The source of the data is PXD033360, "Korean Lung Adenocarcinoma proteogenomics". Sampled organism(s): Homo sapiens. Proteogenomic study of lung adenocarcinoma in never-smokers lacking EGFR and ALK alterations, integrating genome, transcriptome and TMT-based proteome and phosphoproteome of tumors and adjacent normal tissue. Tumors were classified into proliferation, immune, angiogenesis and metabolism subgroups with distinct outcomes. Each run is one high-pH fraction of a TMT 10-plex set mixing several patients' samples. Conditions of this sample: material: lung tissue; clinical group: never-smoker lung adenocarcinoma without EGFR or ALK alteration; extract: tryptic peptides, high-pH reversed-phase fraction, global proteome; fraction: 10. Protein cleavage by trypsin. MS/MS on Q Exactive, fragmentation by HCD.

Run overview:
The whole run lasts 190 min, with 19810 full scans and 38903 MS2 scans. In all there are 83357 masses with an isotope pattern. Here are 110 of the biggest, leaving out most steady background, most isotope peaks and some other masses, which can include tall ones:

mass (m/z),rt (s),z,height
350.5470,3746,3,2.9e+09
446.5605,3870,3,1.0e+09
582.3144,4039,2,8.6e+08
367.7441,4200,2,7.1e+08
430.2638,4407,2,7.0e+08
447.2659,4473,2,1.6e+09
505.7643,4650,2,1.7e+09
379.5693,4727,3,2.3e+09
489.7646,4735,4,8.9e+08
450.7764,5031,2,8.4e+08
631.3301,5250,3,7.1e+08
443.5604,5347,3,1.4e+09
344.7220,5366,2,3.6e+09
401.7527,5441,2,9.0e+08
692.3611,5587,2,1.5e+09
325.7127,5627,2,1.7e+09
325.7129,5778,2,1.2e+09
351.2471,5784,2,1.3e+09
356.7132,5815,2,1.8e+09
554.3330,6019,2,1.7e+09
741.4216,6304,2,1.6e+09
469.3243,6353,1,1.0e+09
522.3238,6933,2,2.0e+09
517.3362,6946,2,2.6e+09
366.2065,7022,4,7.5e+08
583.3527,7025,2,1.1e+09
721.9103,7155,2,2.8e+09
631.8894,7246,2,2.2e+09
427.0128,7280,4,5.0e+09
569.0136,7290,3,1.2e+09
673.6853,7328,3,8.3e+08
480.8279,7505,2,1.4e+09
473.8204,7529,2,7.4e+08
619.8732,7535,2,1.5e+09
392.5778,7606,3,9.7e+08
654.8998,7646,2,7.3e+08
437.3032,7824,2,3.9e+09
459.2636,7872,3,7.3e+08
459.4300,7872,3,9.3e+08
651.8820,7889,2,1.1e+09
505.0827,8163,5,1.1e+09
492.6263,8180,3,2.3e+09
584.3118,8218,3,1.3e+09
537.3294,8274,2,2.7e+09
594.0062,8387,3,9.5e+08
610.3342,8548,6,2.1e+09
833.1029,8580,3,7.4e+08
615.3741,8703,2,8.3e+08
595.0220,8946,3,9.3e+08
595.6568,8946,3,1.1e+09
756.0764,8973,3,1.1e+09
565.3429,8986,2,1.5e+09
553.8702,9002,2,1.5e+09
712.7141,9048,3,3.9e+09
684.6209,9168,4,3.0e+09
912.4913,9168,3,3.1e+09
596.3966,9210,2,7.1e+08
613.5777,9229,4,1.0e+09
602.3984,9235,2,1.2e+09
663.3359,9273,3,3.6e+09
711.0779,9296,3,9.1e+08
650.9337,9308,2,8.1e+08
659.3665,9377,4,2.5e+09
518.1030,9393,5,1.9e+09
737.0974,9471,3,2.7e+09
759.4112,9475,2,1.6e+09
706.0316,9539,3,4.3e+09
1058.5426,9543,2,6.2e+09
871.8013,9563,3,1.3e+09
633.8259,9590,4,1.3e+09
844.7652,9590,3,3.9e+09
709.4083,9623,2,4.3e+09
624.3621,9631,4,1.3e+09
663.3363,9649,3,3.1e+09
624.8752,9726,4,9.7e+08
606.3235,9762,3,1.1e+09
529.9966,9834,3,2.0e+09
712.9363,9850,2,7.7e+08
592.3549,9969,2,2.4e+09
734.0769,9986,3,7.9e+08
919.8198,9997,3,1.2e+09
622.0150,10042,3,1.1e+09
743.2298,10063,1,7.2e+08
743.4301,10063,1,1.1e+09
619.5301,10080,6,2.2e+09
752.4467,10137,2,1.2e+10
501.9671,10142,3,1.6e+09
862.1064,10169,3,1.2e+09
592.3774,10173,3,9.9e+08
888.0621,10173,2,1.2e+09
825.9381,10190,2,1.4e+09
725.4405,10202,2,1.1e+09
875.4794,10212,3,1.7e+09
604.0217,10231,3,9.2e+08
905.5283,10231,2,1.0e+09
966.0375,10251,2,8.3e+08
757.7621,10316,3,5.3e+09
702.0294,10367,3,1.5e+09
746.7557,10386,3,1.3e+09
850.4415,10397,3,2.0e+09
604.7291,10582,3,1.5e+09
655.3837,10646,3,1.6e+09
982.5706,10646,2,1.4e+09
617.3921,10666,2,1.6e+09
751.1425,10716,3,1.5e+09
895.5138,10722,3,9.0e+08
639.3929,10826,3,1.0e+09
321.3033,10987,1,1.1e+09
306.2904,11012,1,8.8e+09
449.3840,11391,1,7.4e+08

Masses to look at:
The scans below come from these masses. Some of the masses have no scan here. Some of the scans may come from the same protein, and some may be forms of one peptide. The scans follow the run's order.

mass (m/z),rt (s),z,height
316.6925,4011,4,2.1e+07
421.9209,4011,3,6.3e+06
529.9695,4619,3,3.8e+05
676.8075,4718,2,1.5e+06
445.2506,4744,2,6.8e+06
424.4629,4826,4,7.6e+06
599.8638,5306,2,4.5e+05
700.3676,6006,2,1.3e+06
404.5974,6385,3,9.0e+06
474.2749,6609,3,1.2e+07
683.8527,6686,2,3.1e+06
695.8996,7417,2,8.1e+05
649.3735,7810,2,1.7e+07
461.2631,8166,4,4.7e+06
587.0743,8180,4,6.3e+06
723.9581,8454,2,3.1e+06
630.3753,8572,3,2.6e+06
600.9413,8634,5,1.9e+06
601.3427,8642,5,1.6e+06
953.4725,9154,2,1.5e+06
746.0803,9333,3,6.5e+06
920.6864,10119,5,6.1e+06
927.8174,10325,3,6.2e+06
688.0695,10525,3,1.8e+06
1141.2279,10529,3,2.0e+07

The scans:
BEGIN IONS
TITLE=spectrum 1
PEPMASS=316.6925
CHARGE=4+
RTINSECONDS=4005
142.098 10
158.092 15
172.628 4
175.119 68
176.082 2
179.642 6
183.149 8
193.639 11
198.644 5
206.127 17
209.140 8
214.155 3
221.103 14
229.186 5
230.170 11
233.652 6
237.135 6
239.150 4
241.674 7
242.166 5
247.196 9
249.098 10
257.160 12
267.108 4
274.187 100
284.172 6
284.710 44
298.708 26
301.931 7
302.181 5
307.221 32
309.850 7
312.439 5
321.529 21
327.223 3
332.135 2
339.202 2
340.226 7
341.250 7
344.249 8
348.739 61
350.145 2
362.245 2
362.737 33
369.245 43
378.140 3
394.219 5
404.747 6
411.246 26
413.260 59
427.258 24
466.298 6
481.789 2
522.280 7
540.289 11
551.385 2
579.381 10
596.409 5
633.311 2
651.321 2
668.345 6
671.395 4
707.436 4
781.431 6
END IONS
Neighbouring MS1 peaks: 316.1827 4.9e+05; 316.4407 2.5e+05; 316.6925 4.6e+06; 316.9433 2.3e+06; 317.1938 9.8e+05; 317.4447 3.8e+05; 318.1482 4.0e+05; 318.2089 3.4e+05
Peak identities:
175.119 → y1 +R
274.187 → y2 +V
411.246 → y3 +H
206.127 → y3++
540.289 → y4 +E
668.345 → y5 +Q
781.431 → y6 +L
193.639 → b1++ +(+229.16)-R
242.166 → b2++ +P
596.409 → b3 +L
298.708 → b3++
362.737 → b4++ +Q
427.258 → b5++ +E
158.092 → y1-NH3
257.160 → y2-NH3
394.219 → y3-NH3
522.280 → y4-H2O
651.321 → y5-NH3
466.298 → b2-NH3
233.652 → b2-NH3++
579.381 → b3-NH3
707.436 → b4-NH3
312.439 → p-NH3++++
209.140 → HV-CO internal
237.135 → HV internal
249.098 → EH-H2O internal
267.108 → EH internal
339.202 → PLQ internal
230.170 → whole tag
Assignment: (+229.16)-RPLQEHVR (confidence 99%)

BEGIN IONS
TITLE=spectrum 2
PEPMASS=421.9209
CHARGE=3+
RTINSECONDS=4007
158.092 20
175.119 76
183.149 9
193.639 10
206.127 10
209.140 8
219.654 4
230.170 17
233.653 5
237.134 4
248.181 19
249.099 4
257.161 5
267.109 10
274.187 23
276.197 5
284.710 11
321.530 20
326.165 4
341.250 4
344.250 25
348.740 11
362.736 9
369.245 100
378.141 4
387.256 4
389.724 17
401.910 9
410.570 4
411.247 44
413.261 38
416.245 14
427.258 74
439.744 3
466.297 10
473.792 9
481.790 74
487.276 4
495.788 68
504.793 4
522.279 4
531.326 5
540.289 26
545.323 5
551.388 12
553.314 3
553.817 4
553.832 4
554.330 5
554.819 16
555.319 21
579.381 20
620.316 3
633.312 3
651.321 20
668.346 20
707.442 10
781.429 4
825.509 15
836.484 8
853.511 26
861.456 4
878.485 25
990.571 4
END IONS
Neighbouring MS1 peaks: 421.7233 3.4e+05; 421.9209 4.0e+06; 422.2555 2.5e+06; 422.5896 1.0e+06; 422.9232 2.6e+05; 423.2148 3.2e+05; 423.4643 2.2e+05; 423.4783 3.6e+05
The same neutral mass as scan 1, in a different charge state and at about the same time. Shared peaks include that scan's b5++, y1, y2, y3, y3++, y4, y5 and y6.
Peak identities:
175.119 → y1 +R
274.187 → y2 +V
411.247 → y3 +H
206.127 → y3++
540.289 → y4 +E
668.346 → y5 +Q
781.429 → y6 +L
878.485 → y7 +P
439.744 → y7++
193.639 → b1++ +(+229.16)-R
362.736 → b4++ +PLQ
853.511 → b5 +E
427.258 → b5++
990.571 → b6 +H
495.788 → b6++
545.323 → b7++ +V
158.092 → y1-NH3
257.161 → y2-NH3
522.279 → y4-H2O
651.321 → y5-NH3
326.165 → y5-NH3++
861.456 → y7-NH3
466.297 → b2-NH3
233.653 → b2-NH3++
579.381 → b3-NH3
707.442 → b4-NH3
836.484 → b5-NH3
487.276 → b6-NH3++
825.509 → a5
416.245 → p-NH3+++
209.140 → HV-CO internal
237.134 → HV internal
249.099 → EH-H2O internal
267.109 → EH internal
230.170 → whole tag
Assignment: (+229.16)-RPLQEHVR (confidence 99%)

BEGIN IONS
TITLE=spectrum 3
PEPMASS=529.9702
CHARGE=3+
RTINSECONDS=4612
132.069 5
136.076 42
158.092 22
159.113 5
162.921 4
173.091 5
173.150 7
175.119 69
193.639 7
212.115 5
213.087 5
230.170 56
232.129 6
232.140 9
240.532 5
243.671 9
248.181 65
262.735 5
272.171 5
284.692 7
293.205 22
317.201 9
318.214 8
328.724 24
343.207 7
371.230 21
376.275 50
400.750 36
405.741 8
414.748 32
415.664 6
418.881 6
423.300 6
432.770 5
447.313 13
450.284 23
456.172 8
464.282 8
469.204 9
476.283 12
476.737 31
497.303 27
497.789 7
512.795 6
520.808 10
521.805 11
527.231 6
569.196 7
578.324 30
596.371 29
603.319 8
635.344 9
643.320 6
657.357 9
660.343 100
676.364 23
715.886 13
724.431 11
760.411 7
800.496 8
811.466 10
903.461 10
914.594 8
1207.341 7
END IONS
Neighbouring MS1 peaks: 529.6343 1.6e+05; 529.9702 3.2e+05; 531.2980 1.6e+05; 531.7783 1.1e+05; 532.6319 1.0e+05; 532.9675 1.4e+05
Peak identities:
175.119 → y1 +R
603.319 → y6
660.343 → y7 +G
903.461 → y10 +GSV
193.639 → b1++ +(+229.16)-R
371.230 → b5++
414.748 → b6++ +S
464.282 → b7++ +V
578.324 → b10++ +GGN
657.357 → b12++ +TG
158.092 → y1-NH3
643.320 → y7-NH3
497.303 → b2-NH3
596.371 → b3-NH3
724.431 → b5-NH3
811.466 → b6-NH3
405.741 → b6-H2O++
512.795 → b9-NH3++
230.170 → whole tag
Assignment: (+229.16)-RQVAGSVGGNTGVR isolated at M+1 (confidence 99%)

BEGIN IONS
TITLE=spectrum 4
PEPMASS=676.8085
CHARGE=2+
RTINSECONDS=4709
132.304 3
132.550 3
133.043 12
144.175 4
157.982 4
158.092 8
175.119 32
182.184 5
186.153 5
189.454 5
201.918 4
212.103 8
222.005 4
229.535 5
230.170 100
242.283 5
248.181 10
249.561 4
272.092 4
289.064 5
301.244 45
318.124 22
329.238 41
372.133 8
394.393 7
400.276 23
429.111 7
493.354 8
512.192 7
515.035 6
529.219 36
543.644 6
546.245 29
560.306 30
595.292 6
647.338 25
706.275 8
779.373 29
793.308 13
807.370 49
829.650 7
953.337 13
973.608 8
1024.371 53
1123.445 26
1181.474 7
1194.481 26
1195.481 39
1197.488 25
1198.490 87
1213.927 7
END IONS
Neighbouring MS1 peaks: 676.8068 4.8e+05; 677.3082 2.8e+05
Peak identities:
175.119 → y1 +R
546.245 → y4 +PNC(+57.02)
706.275 → y5 +C(+57.02)
793.308 → y6 +S
953.337 → y7 +C(+57.02)
1024.371 → y8 +A
329.238 → b1 +(+229.16)-V
400.276 → b2 +A
560.306 → b3 +C(+57.02)
647.338 → b4 +S
807.370 → b5 +C(+57.02)
158.092 → y1-NH3
318.124 → y2-NH3
529.219 → y4-NH3
301.244 → a1
779.373 → a5
212.103 → PN internal
372.133 → C(+57.02)PN internal
133.043 → imm(C(cam))
230.170 → whole tag
Assignment: (+229.16)-VAC(+57.02)SC(+57.02)PNC(+57.02)R (confidence 99%)

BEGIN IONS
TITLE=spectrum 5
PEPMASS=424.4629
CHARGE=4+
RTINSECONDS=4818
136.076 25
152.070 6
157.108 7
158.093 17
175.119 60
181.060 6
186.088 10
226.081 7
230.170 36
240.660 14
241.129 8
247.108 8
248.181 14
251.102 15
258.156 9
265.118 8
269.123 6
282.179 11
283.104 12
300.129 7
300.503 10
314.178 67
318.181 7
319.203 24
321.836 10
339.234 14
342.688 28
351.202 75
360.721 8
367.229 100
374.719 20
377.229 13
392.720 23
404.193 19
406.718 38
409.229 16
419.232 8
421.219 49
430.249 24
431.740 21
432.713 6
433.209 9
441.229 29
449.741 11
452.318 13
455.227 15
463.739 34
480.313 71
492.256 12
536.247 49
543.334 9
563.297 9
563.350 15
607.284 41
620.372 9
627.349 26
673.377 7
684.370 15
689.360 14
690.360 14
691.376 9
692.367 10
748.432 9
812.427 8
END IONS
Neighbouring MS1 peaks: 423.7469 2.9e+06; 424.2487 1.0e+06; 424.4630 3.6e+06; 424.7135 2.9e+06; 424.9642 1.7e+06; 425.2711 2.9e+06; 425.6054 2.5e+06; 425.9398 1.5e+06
Peak identities: none made
Assignment: not identified

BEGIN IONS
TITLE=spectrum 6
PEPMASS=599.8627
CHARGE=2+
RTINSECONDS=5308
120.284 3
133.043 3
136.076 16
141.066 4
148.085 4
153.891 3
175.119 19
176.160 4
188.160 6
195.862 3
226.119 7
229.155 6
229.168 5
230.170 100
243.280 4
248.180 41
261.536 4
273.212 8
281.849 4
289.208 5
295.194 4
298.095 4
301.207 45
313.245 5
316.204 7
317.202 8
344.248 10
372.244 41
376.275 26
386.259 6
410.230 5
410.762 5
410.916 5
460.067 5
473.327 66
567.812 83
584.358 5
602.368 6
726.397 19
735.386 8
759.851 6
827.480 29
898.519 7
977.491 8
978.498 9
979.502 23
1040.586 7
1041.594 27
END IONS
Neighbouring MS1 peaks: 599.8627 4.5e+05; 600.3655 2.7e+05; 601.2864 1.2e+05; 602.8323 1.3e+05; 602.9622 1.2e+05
Peak identities:
376.275 → y1 +K(+229.16)
473.327 → y2 +P
602.368 → y3 +E
827.480 → y5 +PQ
898.519 → y6 +A
301.207 → b1 +(+229.16)-A
372.244 → b2 +A
726.397 → b5 +PQE
584.358 → y3-H2O
273.212 → a1
344.248 → a2
230.170 → whole tag
Assignment: (+229.16)-AAPQEPK(+229.16) (confidence 70%); another sequence or form (confidence 30%)

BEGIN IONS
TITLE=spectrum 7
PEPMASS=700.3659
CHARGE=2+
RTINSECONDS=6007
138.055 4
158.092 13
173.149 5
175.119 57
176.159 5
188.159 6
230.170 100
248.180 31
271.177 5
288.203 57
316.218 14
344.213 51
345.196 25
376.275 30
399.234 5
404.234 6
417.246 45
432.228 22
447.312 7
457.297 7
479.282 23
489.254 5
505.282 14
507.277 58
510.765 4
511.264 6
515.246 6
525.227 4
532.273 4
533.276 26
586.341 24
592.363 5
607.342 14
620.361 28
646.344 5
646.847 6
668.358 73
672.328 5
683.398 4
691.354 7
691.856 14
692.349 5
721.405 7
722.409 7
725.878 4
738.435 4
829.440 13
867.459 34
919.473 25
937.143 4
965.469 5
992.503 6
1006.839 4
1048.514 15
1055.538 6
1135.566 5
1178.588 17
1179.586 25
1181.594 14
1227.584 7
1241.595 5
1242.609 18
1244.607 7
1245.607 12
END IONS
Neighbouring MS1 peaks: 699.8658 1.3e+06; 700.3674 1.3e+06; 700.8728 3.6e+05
Peak identities:
376.275 → y1 +K(+229.16)
447.312 → y2 +A
607.342 → y3 +C(+57.02)
867.459 → y5 +PY
1055.538 → y7 +ST
345.196 → b1 +(+229.16)-D
432.228 → b2 +S
533.276 → b3 +T
404.234 → a2
505.282 → a3
691.856 → p-NH3++
230.170 → whole tag
Assignment: (+229.16)-DSTPYC(+57.02)AK(+229.16) (confidence 80%); another sequence or form (confidence 20%)

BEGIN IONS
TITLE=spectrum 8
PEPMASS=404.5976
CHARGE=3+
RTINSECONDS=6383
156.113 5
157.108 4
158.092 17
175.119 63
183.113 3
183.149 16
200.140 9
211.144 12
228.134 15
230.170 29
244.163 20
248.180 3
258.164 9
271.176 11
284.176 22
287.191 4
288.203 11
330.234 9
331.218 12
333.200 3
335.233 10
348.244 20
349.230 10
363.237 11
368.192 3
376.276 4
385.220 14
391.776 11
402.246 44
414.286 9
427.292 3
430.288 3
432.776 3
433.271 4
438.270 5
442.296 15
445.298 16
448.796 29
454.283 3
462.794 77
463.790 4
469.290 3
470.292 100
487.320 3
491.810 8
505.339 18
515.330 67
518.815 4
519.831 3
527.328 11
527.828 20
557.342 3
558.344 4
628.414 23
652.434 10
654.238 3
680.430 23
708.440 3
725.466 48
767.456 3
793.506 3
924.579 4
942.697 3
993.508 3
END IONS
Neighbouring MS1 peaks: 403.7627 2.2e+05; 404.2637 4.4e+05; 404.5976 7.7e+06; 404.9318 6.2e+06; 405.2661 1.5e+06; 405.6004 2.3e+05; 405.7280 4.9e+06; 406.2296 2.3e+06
Peak identities:
175.119 → y1 +R
288.203 → y2 +I
402.246 → y3 +N
515.330 → y4 +L
628.414 → y5 +L
725.466 → y6 +P
363.237 → y6++
331.218 → b1 +(+229.16)-T
487.320 → b2 +R
244.163 → b2++
349.230 → b4++ +PL
924.579 → b6 +LN
462.794 → b6++
157.108 → y1-H2O
158.092 → y1-NH3
271.176 → y2-NH3
385.220 → y3-NH3
708.440 → y6-NH3
432.776 → y7-NH3++
470.292 → b2-NH3
284.176 → b3-NH3++
680.430 → b4-NH3
793.506 → b5-NH3
454.283 → b6-NH3++
183.149 → PL-CO internal
200.140 → LN-CO internal
211.144 → PL internal
228.134 → LN internal
438.270 → PLLN internal
230.170 → whole tag
Assignment: (+229.16)-TRPLLNIR (confidence 99%)

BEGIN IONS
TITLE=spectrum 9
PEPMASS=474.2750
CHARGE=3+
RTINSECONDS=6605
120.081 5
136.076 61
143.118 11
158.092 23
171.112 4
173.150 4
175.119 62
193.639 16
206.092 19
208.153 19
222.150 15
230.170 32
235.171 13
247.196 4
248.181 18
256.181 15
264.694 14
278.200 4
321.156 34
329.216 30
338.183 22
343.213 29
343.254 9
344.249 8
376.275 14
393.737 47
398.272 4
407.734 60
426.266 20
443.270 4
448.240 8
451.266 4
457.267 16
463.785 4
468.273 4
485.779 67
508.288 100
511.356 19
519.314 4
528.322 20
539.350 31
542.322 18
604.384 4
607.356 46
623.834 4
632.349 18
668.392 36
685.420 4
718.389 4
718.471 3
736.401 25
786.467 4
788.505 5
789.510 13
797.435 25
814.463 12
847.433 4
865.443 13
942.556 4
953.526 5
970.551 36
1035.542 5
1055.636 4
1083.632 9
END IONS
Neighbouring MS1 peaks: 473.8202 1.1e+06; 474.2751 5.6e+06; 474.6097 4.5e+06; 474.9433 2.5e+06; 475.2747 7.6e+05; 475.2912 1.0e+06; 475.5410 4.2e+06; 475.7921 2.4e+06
Peak identities:
175.119 → y1 +R
338.183 → y2 +Y
451.266 → y3 +I
508.288 → y4 +G
607.356 → y5 +V
736.401 → y6 +E
865.443 → y7 +E
1035.542 → y9 +GI
193.639 → b1++ +(+229.16)-R
222.150 → b2++ +G
685.420 → b4 +IE
343.213 → b4++
814.463 → b5 +E
407.734 → b5++
457.267 → b6++ +V
970.551 → b7 +G
485.779 → b7++
1083.632 → b8 +I
542.322 → b8++
158.092 → y1-NH3
321.156 → y2-NH3
718.389 → y6-H2O
847.433 → y7-H2O
426.266 → b2-NH3
539.350 → b3-NH3
668.392 → b4-NH3
797.435 → b5-NH3
953.526 → b7-NH3
786.467 → a5
942.556 → a7
1055.636 → a8
468.273 → p-H2O+++
143.118 → GI-CO internal
171.112 → GI internal
136.076 → imm(Y)
230.170 → whole tag
Assignment: (+229.16)-RGIEEVGIYR (confidence 99%)

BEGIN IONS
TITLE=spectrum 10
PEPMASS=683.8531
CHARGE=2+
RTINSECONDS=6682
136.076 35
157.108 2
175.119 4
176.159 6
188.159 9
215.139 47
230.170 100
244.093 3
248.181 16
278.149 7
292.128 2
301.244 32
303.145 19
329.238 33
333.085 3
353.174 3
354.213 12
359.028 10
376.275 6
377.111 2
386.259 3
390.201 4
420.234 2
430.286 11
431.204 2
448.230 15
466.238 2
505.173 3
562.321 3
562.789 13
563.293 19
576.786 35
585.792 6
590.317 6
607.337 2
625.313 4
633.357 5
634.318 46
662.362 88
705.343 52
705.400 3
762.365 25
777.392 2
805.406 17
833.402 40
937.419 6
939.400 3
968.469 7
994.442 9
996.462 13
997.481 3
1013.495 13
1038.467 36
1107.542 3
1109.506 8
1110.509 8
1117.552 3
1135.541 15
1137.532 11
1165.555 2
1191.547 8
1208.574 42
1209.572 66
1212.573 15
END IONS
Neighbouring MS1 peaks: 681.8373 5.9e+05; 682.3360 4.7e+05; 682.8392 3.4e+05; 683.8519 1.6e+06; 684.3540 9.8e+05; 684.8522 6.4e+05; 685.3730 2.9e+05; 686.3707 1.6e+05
Peak identities:
215.139 → y2 +PV
662.362 → y6
777.392 → y7 +D
937.419 → y8 +C(+57.02)
1038.467 → y9 +T
329.238 → b1 +(+229.16)-V
430.286 → b2 +T
590.317 → b3 +C(+57.02)
705.343 → b4 +D
762.365 → b5 +G
833.402 → b6 +A
996.462 → b7 +Y
576.786 → b8++ +R
625.313 → b9++ +P
354.213 → y3-NH3
1135.541 → b8-NH3
301.244 → a1
562.321 → a3
805.406 → a6
968.469 → a7
244.093 → DGA internal
292.128 → GAY internal
333.085 → C(+57.02)DG internal
377.111 → TC(+57.02)D internal
448.230 → GAYR internal
136.076 → imm(Y)
230.170 → whole tag
Assignment: (+229.16)-VTC(+57.02)DGAYRPV (confidence 99%)

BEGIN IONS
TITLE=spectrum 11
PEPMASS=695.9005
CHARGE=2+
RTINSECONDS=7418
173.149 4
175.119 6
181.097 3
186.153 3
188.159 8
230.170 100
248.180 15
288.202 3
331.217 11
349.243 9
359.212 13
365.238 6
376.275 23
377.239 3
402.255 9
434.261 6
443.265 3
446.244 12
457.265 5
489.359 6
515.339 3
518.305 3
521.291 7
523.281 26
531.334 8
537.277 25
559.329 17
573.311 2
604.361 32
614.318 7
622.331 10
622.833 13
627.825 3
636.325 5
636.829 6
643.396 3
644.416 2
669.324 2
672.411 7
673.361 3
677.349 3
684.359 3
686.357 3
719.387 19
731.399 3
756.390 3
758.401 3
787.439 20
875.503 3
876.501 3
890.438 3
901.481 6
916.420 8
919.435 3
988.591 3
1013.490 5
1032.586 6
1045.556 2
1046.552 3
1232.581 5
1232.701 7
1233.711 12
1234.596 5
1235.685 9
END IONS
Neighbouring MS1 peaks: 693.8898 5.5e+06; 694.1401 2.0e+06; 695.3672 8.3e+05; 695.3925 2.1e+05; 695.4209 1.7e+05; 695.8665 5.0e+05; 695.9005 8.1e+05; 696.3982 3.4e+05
Peak identities:
376.275 → y1 +K(+229.16)
604.361 → y4 +GGN
719.387 → y5 +D
1032.586 → y8 +SLL
359.212 → b1 +(+229.16)-E
446.244 → b2 +S
559.329 → b3 +L
672.411 → b4 +L
787.439 → b5 +D
901.481 → b7 +GG
331.217 → a1
531.334 → a3
644.416 → a4
230.170 → whole tag
Assignment: (+229.16)-ESLLDGGNK(+229.16) (confidence 99%)
Another precursor seems to contribute: (+229.16)-TALQEEIK(+229.16), charge 2, m/z 695.42; its peaks: b2 402.255, y2 489.359, b3 515.339, b4 643.396, y5 875.503, y6 988.591

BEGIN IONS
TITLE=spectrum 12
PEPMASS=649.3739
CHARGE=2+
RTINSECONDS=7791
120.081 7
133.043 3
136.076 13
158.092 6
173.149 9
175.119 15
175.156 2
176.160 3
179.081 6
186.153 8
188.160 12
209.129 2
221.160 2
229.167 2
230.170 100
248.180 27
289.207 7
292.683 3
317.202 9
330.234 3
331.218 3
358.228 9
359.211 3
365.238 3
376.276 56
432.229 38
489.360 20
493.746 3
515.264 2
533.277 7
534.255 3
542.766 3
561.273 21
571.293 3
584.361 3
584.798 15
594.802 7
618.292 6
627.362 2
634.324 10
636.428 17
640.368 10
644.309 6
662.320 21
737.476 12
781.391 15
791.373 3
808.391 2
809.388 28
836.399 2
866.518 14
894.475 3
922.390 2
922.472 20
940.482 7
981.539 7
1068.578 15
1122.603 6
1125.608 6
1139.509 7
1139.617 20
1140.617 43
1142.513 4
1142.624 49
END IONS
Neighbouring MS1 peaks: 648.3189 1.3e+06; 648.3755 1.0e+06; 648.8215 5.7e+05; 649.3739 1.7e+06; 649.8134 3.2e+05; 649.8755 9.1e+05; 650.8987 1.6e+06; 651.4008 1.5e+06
Peak identities:
376.276 → y1 +K(+229.16)
489.360 → y2 +L
636.428 → y3 +F
737.476 → y4 +T
866.518 → y5 +E
981.539 → y6 +D
317.202 → b1 +(+229.16)-S
432.229 → b2 +D
561.273 → b3 +E
662.320 → b4 +T
809.388 → b5 +F
922.472 → b6 +L
644.309 → b4-H2O
791.373 → b5-H2O
289.207 → a1
533.277 → a3
634.324 → a4
781.391 → a5
894.475 → a6
640.368 → p-H2O++
120.081 → imm(F)
230.170 → whole tag
Assignment: (+229.16)-SDETFLK(+229.16) (confidence 99%)

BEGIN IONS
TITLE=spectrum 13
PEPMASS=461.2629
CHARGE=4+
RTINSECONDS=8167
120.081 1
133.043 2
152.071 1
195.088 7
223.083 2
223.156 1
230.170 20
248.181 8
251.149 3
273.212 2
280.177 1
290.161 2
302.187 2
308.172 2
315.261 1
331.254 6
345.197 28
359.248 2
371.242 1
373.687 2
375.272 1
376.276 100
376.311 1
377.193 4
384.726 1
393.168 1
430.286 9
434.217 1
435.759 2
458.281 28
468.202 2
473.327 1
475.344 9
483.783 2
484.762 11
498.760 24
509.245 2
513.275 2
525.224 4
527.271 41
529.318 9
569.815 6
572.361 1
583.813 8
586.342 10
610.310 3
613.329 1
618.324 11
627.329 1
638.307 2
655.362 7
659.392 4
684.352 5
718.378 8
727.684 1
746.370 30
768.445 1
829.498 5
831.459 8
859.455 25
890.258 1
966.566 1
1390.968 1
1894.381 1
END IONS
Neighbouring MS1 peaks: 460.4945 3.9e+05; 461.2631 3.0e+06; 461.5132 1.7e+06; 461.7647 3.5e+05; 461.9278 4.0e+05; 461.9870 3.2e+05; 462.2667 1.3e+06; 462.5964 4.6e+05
Peak identities:
376.276 → y1 +K(+229.16)
475.344 → y2 +V
345.197 → b1 +(+229.16)-D
458.281 → b2 +L
529.318 → b3 +A
586.342 → b4 +G
746.370 → b5 +C(+57.02)
859.455 → b6 +I
498.760 → b7++ +H
527.271 → b8++ +G
583.813 → b9++ +L
627.329 → b10++ +S
684.352 → b11++ +N
359.248 → y1-NH3
572.361 → y3-NH3
659.392 → y4-NH3
829.498 → y6-NH3
966.566 → y7-NH3
483.783 → y7-NH3++
618.324 → b10-H2O++
430.286 → a2
718.378 → a5
831.459 → a6
195.088 → HG internal
223.156 → IH-CO internal
251.149 → IH internal
308.172 → IHG internal
468.202 → GC(+57.02)IH internal
133.043 → imm(C(cam))
230.170 → whole tag
Assignment: (+229.16)-DLAGC(+57.02)IHGLSNVK(+229.16) (confidence 99%)

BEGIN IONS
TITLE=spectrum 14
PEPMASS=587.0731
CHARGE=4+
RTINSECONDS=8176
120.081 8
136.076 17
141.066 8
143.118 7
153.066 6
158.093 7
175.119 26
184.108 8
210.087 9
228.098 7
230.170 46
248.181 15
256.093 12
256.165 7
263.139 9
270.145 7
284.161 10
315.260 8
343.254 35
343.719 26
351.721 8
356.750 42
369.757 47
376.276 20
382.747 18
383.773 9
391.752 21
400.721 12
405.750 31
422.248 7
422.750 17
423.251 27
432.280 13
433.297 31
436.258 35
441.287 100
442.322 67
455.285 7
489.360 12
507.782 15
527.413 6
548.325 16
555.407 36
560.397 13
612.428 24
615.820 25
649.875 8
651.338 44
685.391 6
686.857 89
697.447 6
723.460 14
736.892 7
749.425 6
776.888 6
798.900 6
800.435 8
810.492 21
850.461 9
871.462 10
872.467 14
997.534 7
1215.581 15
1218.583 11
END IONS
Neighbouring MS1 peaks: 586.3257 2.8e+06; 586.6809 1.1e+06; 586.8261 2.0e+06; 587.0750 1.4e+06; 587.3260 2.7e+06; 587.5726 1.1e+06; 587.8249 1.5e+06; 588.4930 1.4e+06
Peak identities:
376.276 → y1 +K(+229.16)
433.297 → y2 +G
548.325 → y3 +D
507.782 → y6++ +FYR
615.820 → y8++ +SE
651.338 → y9++ +A
686.857 → y10++ +A
343.254 → b1 +(+229.16)-I
442.322 → b2 +V
555.407 → b3 +I
612.428 → b4 +G
850.461 → y5-NH3
997.534 → y6-NH3
810.492 → b6-CH4SO
315.260 → a1
527.413 → a3
120.081 → imm(F)
136.076 → imm(Y)
230.170 → whole tag
Assignment: (+229.16)-IVIGM(+15.99)DVAASEFYRDGK(+229.16) (confidence 90%)

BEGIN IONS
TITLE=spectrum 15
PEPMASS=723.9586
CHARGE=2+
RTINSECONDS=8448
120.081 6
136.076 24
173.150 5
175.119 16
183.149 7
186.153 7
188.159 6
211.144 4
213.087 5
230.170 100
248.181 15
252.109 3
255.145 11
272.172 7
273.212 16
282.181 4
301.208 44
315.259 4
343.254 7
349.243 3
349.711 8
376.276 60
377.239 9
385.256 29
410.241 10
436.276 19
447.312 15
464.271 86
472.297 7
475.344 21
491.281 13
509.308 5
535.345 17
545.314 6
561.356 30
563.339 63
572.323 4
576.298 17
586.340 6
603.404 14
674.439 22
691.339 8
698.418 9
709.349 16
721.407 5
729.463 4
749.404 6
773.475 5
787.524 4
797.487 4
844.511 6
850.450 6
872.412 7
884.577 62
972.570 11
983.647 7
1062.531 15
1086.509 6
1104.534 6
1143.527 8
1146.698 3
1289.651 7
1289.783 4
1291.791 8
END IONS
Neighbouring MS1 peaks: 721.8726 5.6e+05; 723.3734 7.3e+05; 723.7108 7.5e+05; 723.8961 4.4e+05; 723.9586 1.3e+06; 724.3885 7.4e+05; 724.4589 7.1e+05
Peak identities:
376.276 → y1 +K(+229.16)
475.344 → y2 +V
603.404 → y3 +Q
674.439 → y4 +A
787.524 → y5 +I
884.577 → y6 +P
983.647 → y7 +V
1146.698 → y8 +Y
301.208 → b1 +(+229.16)-A
464.271 → b2 +Y
563.339 → b3 +V
773.475 → b5 +PI
844.511 → b6 +A
972.570 → b7 +Q
273.212 → a1
436.276 → a2
535.345 → a3
183.149 → PI-CO internal
211.144 → PI internal
282.181 → PIA internal
410.241 → PIAQ internal
509.308 → PIAQV internal
136.076 → imm(Y)
230.170 → whole tag
Assignment: (+229.16)-AYVPIAQVK(+229.16) (confidence 99%)
Another precursor seems to contribute: (+229.16)-IENYTPDLPR, charge 2, m/z 723.89; its peaks: y1 175.119, y2 272.172, y3 385.256, b2 472.297, b3 586.340, b4 749.404, b5 850.450, b7 1062.531, y9 1104.534

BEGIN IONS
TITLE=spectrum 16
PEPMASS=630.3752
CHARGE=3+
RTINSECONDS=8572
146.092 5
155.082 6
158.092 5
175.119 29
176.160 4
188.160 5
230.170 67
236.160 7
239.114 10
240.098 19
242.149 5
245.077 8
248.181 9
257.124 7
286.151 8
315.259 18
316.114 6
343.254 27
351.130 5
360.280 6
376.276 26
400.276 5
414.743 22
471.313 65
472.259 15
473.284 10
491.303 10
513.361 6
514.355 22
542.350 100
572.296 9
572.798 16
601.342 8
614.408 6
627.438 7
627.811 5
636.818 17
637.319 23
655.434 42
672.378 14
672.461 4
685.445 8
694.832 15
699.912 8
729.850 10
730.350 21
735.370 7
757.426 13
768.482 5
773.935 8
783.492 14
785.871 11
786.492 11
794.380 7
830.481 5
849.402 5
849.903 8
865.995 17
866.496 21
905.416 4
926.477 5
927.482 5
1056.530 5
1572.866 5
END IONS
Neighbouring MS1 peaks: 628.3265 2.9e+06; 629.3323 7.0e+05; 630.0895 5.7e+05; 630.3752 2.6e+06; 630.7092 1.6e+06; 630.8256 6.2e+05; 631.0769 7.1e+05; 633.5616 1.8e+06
Peak identities:
376.276 → y1 +K(+229.16)
491.303 → y2 +D
735.370 → y4 +ED
773.935 → y12++
343.254 → b1 +(+229.16)-L
400.276 → b2 +G
513.361 → b3 +L
614.408 → b4 +T
685.445 → b5 +A
786.492 → b6 +T
699.912 → b11++
757.426 → b12++ +D
768.482 → b6-H2O
315.259 → a1
230.170 → whole tag
Assignment: (+229.16)-LGLTATLVREDDK(+229.16) (confidence 99%)

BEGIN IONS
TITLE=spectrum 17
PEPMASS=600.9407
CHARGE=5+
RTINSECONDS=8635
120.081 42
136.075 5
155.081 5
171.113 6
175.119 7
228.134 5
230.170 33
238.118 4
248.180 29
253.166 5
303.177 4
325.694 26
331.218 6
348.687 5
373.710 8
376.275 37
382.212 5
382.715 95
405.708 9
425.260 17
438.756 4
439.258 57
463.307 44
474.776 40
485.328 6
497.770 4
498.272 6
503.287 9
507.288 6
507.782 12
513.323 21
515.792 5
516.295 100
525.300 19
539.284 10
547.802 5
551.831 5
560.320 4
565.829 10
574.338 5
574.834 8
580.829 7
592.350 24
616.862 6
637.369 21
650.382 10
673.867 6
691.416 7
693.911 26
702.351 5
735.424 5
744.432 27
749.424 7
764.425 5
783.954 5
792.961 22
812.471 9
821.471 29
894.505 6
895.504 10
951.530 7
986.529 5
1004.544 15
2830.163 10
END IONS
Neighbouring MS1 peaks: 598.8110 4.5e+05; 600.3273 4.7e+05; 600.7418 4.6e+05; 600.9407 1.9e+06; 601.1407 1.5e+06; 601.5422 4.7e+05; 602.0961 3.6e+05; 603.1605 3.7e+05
Peak identities:
376.275 → y1 +K(+229.16)
463.307 → y2 +S
592.350 → y3 +E
691.416 → y4 +V
1004.544 → y7 +PSE
580.829 → y8++ +R
637.369 → y9++ +L
693.911 → y10++ +L
744.432 → y11++ +T
792.961 → y12++ +P
821.471 → y13++ +G
574.338 → y3-H2O
986.529 → y7-H2O
735.424 → y11-H2O++
783.954 → y12-H2O++
812.471 → y13-H2O++
513.323 → b3-CH4SO
650.382 → b4-CH4SO
348.687 → b4-H2O++
764.425 → b5-CH4SO
405.708 → b5-H2O++
497.770 → b7-H2O++
120.081 → imm(F)
230.170 → whole tag
Assignment: (+229.16)-M(+15.99)SLHNLATVFGPTLLRPSEVESK(+229.16) (confidence 90%)

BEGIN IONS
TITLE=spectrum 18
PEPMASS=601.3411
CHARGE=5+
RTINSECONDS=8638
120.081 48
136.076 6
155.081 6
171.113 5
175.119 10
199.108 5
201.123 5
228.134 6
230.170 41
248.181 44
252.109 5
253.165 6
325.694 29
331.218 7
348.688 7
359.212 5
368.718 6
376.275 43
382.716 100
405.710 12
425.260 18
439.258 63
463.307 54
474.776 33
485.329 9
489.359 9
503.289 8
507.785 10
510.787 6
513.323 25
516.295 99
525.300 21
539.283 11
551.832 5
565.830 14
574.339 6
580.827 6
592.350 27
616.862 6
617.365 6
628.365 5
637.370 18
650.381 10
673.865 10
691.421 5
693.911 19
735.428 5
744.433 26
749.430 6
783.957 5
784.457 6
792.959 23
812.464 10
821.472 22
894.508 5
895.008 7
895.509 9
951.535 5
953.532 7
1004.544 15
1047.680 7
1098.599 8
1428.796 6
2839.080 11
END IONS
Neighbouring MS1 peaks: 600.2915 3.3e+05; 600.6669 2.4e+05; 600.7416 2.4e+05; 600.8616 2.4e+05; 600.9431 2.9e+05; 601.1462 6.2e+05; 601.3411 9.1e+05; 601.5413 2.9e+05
Peak identities:
376.275 → y1 +K(+229.16)
463.307 → y2 +S
592.350 → y3 +E
691.421 → y4 +V
1004.544 → y7 +PSE
580.827 → y8++ +R
637.370 → y9++ +L
693.911 → y10++ +L
744.433 → y11++ +T
792.959 → y12++ +P
821.472 → y13++ +G
895.008 → y14++ +F
574.339 → y3-H2O
628.365 → y9-H2O++
735.428 → y11-H2O++
783.957 → y12-H2O++
812.464 → y13-H2O++
513.323 → b3-CH4SO
650.381 → b4-CH4SO
348.688 → b4-H2O++
405.710 → b5-H2O++
120.081 → imm(F)
230.170 → whole tag
784.457 → y12-H2O++ M+1
895.509 → y14++ M+1
Assignment: (+229.16)-M(+15.99)SLHNLATVFGPTLLRPSEVESK(+229.16) isolated at M+2 (confidence 95%)

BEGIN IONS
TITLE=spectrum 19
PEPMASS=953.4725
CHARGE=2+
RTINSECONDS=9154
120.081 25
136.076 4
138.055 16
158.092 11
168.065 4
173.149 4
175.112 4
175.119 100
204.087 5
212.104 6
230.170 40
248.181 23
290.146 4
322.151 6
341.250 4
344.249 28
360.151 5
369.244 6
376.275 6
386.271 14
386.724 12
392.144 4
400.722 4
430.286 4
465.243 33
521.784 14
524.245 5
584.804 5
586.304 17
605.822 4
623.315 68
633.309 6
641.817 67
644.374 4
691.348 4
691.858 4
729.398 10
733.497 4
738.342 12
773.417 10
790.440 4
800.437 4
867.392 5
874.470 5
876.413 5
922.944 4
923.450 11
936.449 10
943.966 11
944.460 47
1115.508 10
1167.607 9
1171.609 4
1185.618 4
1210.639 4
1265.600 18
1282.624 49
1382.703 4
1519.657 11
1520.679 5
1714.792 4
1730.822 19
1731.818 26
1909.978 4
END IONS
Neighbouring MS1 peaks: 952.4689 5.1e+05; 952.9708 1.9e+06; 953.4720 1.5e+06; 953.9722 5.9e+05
Peak identities:
175.119 → y1 +R
290.146 → y2 +D
524.245 → y4 +FS
623.315 → y5 +V
738.342 → y6 +D
867.392 → y7 +E
1115.508 → y9 +TF
1519.657 → y12 +FQE
386.271 → b1 +(+229.16)-R
790.440 → b4 +FQE
1167.607 → b7 +TFE
1282.624 → b8 +D
641.817 → b8++
691.348 → b9++ +V
1730.822 → b12 +FSD
158.092 → y1-NH3
360.151 → y3-NH3
644.374 → b3-NH3
773.417 → b4-NH3
874.470 → b5-NH3
1265.600 → b8-NH3
633.309 → b8-NH3++
943.966 → p-H2O++
944.460 → p-NH3++
392.144 → FED internal
120.081 → imm(F)
230.170 → whole tag
1731.818 → b12 M+1
Assignment: (+229.16)-RFQETFEDVFSDR isolated at M+1 (confidence 99%)

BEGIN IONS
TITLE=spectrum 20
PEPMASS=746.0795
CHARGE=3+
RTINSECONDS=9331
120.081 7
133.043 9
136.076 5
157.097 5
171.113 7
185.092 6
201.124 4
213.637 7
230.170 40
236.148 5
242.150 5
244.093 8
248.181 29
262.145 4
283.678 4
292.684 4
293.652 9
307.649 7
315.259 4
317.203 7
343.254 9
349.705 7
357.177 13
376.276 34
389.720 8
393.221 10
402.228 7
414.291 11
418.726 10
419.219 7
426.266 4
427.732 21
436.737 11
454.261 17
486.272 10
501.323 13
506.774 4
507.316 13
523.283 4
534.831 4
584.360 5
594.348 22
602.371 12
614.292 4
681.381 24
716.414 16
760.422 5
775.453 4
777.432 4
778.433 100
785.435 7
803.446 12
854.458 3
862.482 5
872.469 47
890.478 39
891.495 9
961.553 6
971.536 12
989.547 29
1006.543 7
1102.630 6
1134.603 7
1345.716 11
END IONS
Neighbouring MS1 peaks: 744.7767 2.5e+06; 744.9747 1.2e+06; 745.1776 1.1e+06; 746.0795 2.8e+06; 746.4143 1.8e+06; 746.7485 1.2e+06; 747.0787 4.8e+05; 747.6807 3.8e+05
Peak identities:
376.276 → y1 +K(+229.16)
507.316 → y2 +M
594.348 → y3 +S
681.381 → y4 +S
778.433 → y5 +P
389.720 → y5++
1006.543 → y7 +DL
1134.603 → y9 +GA
343.254 → b1 +(+229.16)-L
414.291 → b2 +A
501.323 → b3 +S
602.371 → b4 +T
716.414 → b5 +N
803.446 → b6 +S
890.478 → b7 +S
989.547 → b8 +V
1102.630 → b9 +L
1345.716 → b12 +GAD
760.422 → y5-H2O
584.360 → b4-H2O
785.435 → b6-H2O
872.469 → b7-H2O
971.536 → b8-H2O
315.259 → a1
775.453 → a6
862.482 → a7
961.553 → a8
157.097 → PS-CO internal
171.113 → LG internal
185.092 → PS internal
242.150 → LGA internal
244.093 → GAD internal
357.177 → LGAD internal
230.170 → whole tag
Assignment: (+229.16)-LASTNSSVLGADLPSSMK(+229.16) (confidence 99%)

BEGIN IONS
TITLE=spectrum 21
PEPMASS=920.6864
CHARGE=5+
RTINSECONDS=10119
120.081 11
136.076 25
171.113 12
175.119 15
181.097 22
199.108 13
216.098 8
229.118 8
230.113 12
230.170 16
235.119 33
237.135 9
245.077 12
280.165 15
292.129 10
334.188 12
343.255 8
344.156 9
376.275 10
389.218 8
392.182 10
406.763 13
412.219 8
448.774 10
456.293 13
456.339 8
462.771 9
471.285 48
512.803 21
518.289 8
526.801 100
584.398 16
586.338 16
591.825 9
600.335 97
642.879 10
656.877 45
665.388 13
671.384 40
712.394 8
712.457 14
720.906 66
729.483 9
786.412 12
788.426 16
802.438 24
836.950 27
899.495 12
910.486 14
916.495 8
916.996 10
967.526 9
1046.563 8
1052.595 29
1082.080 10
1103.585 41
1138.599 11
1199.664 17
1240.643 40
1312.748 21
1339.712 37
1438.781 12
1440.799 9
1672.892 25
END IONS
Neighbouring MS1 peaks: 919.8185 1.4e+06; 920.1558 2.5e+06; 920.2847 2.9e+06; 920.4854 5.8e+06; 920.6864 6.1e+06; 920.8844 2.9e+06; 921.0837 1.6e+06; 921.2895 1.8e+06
Peak identities:
175.119 → y1 +R
456.293 → y4 +PAI
671.384 → y6 +TN
786.412 → y7 +D
899.495 → y8 +L
1046.563 → y9 +F
1103.585 → y10 +G
1240.643 → y11 +H
1339.712 → y12 +V
1438.781 → y13 +V
788.426 → y14++ +H
1672.892 → y15 +P
836.950 → y15++
910.486 → y16++ +F
1138.599 → y20++
343.255 → b1 +(+229.16)-L
456.339 → b2 +L
584.398 → b3 +Q
712.457 → b4 +Q
1052.595 → b7-CH4SO
1199.664 → b8-CH4SO
1312.748 → b9-CH4SO
1440.799 → b10-CH4SO
334.188 → PHV internal
344.156 → NTQ internal
389.218 → QFI internal
392.182 → YLD internal
412.219 → PTVN internal
120.081 → imm(F)
136.076 → imm(Y)
230.170 → whole tag
Assignment: (+229.16)-LLQQM(+15.99)EQFIQYLDEPTVNTQIFPHVVHGFLDTNPAIR isolated at M+2 (confidence 90%)

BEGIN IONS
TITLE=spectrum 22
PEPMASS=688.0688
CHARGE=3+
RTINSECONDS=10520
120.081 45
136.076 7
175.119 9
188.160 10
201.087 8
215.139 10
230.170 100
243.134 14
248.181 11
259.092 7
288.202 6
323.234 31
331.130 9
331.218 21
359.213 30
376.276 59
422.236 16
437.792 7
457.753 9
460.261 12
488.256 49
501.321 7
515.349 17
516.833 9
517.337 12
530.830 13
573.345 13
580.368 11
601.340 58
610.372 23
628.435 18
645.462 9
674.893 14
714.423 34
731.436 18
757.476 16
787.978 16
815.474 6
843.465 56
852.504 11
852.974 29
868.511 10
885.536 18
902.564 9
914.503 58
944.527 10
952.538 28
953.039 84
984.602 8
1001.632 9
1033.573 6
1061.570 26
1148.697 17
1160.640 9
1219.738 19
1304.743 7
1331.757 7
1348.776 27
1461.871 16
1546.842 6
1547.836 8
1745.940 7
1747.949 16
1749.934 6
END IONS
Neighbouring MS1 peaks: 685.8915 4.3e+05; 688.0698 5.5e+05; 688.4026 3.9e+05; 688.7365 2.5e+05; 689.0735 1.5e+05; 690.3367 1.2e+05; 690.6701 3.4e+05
Peak identities:
376.276 → y1 +K(+229.16)
645.462 → y3 +LR
323.234 → y3++
902.564 → y5 +QE
1001.632 → y6 +V
501.321 → y6++
1148.697 → y7 +F
1219.738 → y8 +A
610.372 → y8++
1348.776 → y9 +E
674.893 → y9++
1461.871 → y10 +I
731.436 → y10++
787.978 → y11++ +I
852.504 → y12++ +E
359.213 → b1 +(+229.16)-E
488.256 → b2 +E
601.340 → b3 +I
714.423 → b4 +I
843.465 → b5 +E
914.503 → b6 +A
1061.570 → b7 +F
1160.640 → b8 +V
515.349 → y2-NH3
628.435 → y3-NH3
757.476 → y4-NH3
885.536 → y5-NH3
984.602 → y6-NH3
1331.757 → y9-NH3
331.218 → a1
460.261 → a2
573.345 → a3
815.474 → a5
1033.573 → a7
201.087 → EA internal
215.139 → EI-CO internal
243.134 → EI internal
120.081 → imm(F)
230.170 → whole tag
Assignment: (+229.16)-EEIIEAFVQELRK(+229.16) (confidence 99%)

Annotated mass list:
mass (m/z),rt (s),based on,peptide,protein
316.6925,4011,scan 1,(+229.16)-RPLQEHVR,AGRN
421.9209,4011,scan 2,(+229.16)-RPLQEHVR,AGRN
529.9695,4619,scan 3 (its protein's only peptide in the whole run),(+229.16)-RQVAGSVGGNTGVR isolated at M+1,TMEM132A (rests on one peptide)
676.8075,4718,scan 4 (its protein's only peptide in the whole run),(+229.16)-VAC(+57.02)SC(+57.02)PNC(+57.02)R,SP4 (rests on one peptide)
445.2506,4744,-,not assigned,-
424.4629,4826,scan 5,not assigned,-
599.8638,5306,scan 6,(+229.16)-AAPQEPK(+229.16) (uncertain),-
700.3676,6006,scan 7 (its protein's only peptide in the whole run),(+229.16)-DSTPYC(+57.02)AK(+229.16) (uncertain),"DST, if the peptide is right (rests on one peptide)"
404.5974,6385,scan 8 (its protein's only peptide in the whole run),(+229.16)-TRPLLNIR,BMI1 (rests on one peptide)
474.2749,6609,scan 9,(+229.16)-RGIEEVGIYR,ABR
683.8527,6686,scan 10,(+229.16)-VTC(+57.02)DGAYRPV,AGRN
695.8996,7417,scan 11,(+229.16)-ESLLDGGNK(+229.16),AGRN
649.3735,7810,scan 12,(+229.16)-SDETFLK(+229.16),GPNMB
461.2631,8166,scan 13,(+229.16)-DLAGC(+57.02)IHGLSNVK(+229.16),IDH2
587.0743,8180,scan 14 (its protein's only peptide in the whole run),(+229.16)-IVIGM(+15.99)DVAASEFYRDGK(+229.16),ENO2 (rests on one peptide)
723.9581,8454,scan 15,(+229.16)-AYVPIAQVK(+229.16),GPNMB
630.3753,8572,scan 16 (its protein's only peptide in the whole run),(+229.16)-LGLTATLVREDDK(+229.16),ERCC3 (rests on one peptide)
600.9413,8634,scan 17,(+229.16)-M(+15.99)SLHNLATVFGPTLLRPSEVESK(+229.16),ABR
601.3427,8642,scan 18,(+229.16)-M(+15.99)SLHNLATVFGPTLLRPSEVESK(+229.16) isolated at M+2,ABR
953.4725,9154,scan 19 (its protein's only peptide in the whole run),(+229.16)-RFQETFEDVFSDR isolated at M+1,ACP5 (rests on one peptide)
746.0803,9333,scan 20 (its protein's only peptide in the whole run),(+229.16)-LASTNSSVLGADLPSSMK(+229.16),TCOF1 (rests on one peptide)
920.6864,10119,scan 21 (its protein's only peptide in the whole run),(+229.16)-LLQQM(+15.99)EQFIQYLDEPTVNTQIFPHVVHGFLDTNPAIR isolated at M+2,SCYL1 (rests on one peptide)
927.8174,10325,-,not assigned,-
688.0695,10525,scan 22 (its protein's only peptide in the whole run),(+229.16)-EEIIEAFVQELRK(+229.16),VASP (rests on one peptide)
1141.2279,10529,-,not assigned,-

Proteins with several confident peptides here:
- Scans 1, 2, 10 and 11: 3 peptides of Agrin (AGRN, O00468). These scans cover residues 83-91, 419-428 and 1239-1246 of its 2068 residues.
- Scans 9, 17 and 18: 2 peptides of Active breakpoint cluster region-related protein (ABR, Q12979). These scans cover residues 674-683 and 791-813 of its 859 residues.
- Scans 12 and 15: 2 peptides of Transmembrane glycoprotein NMB (GPNMB, Q14956). These scans cover residues 219-227 and 251-257 of its 572 residues.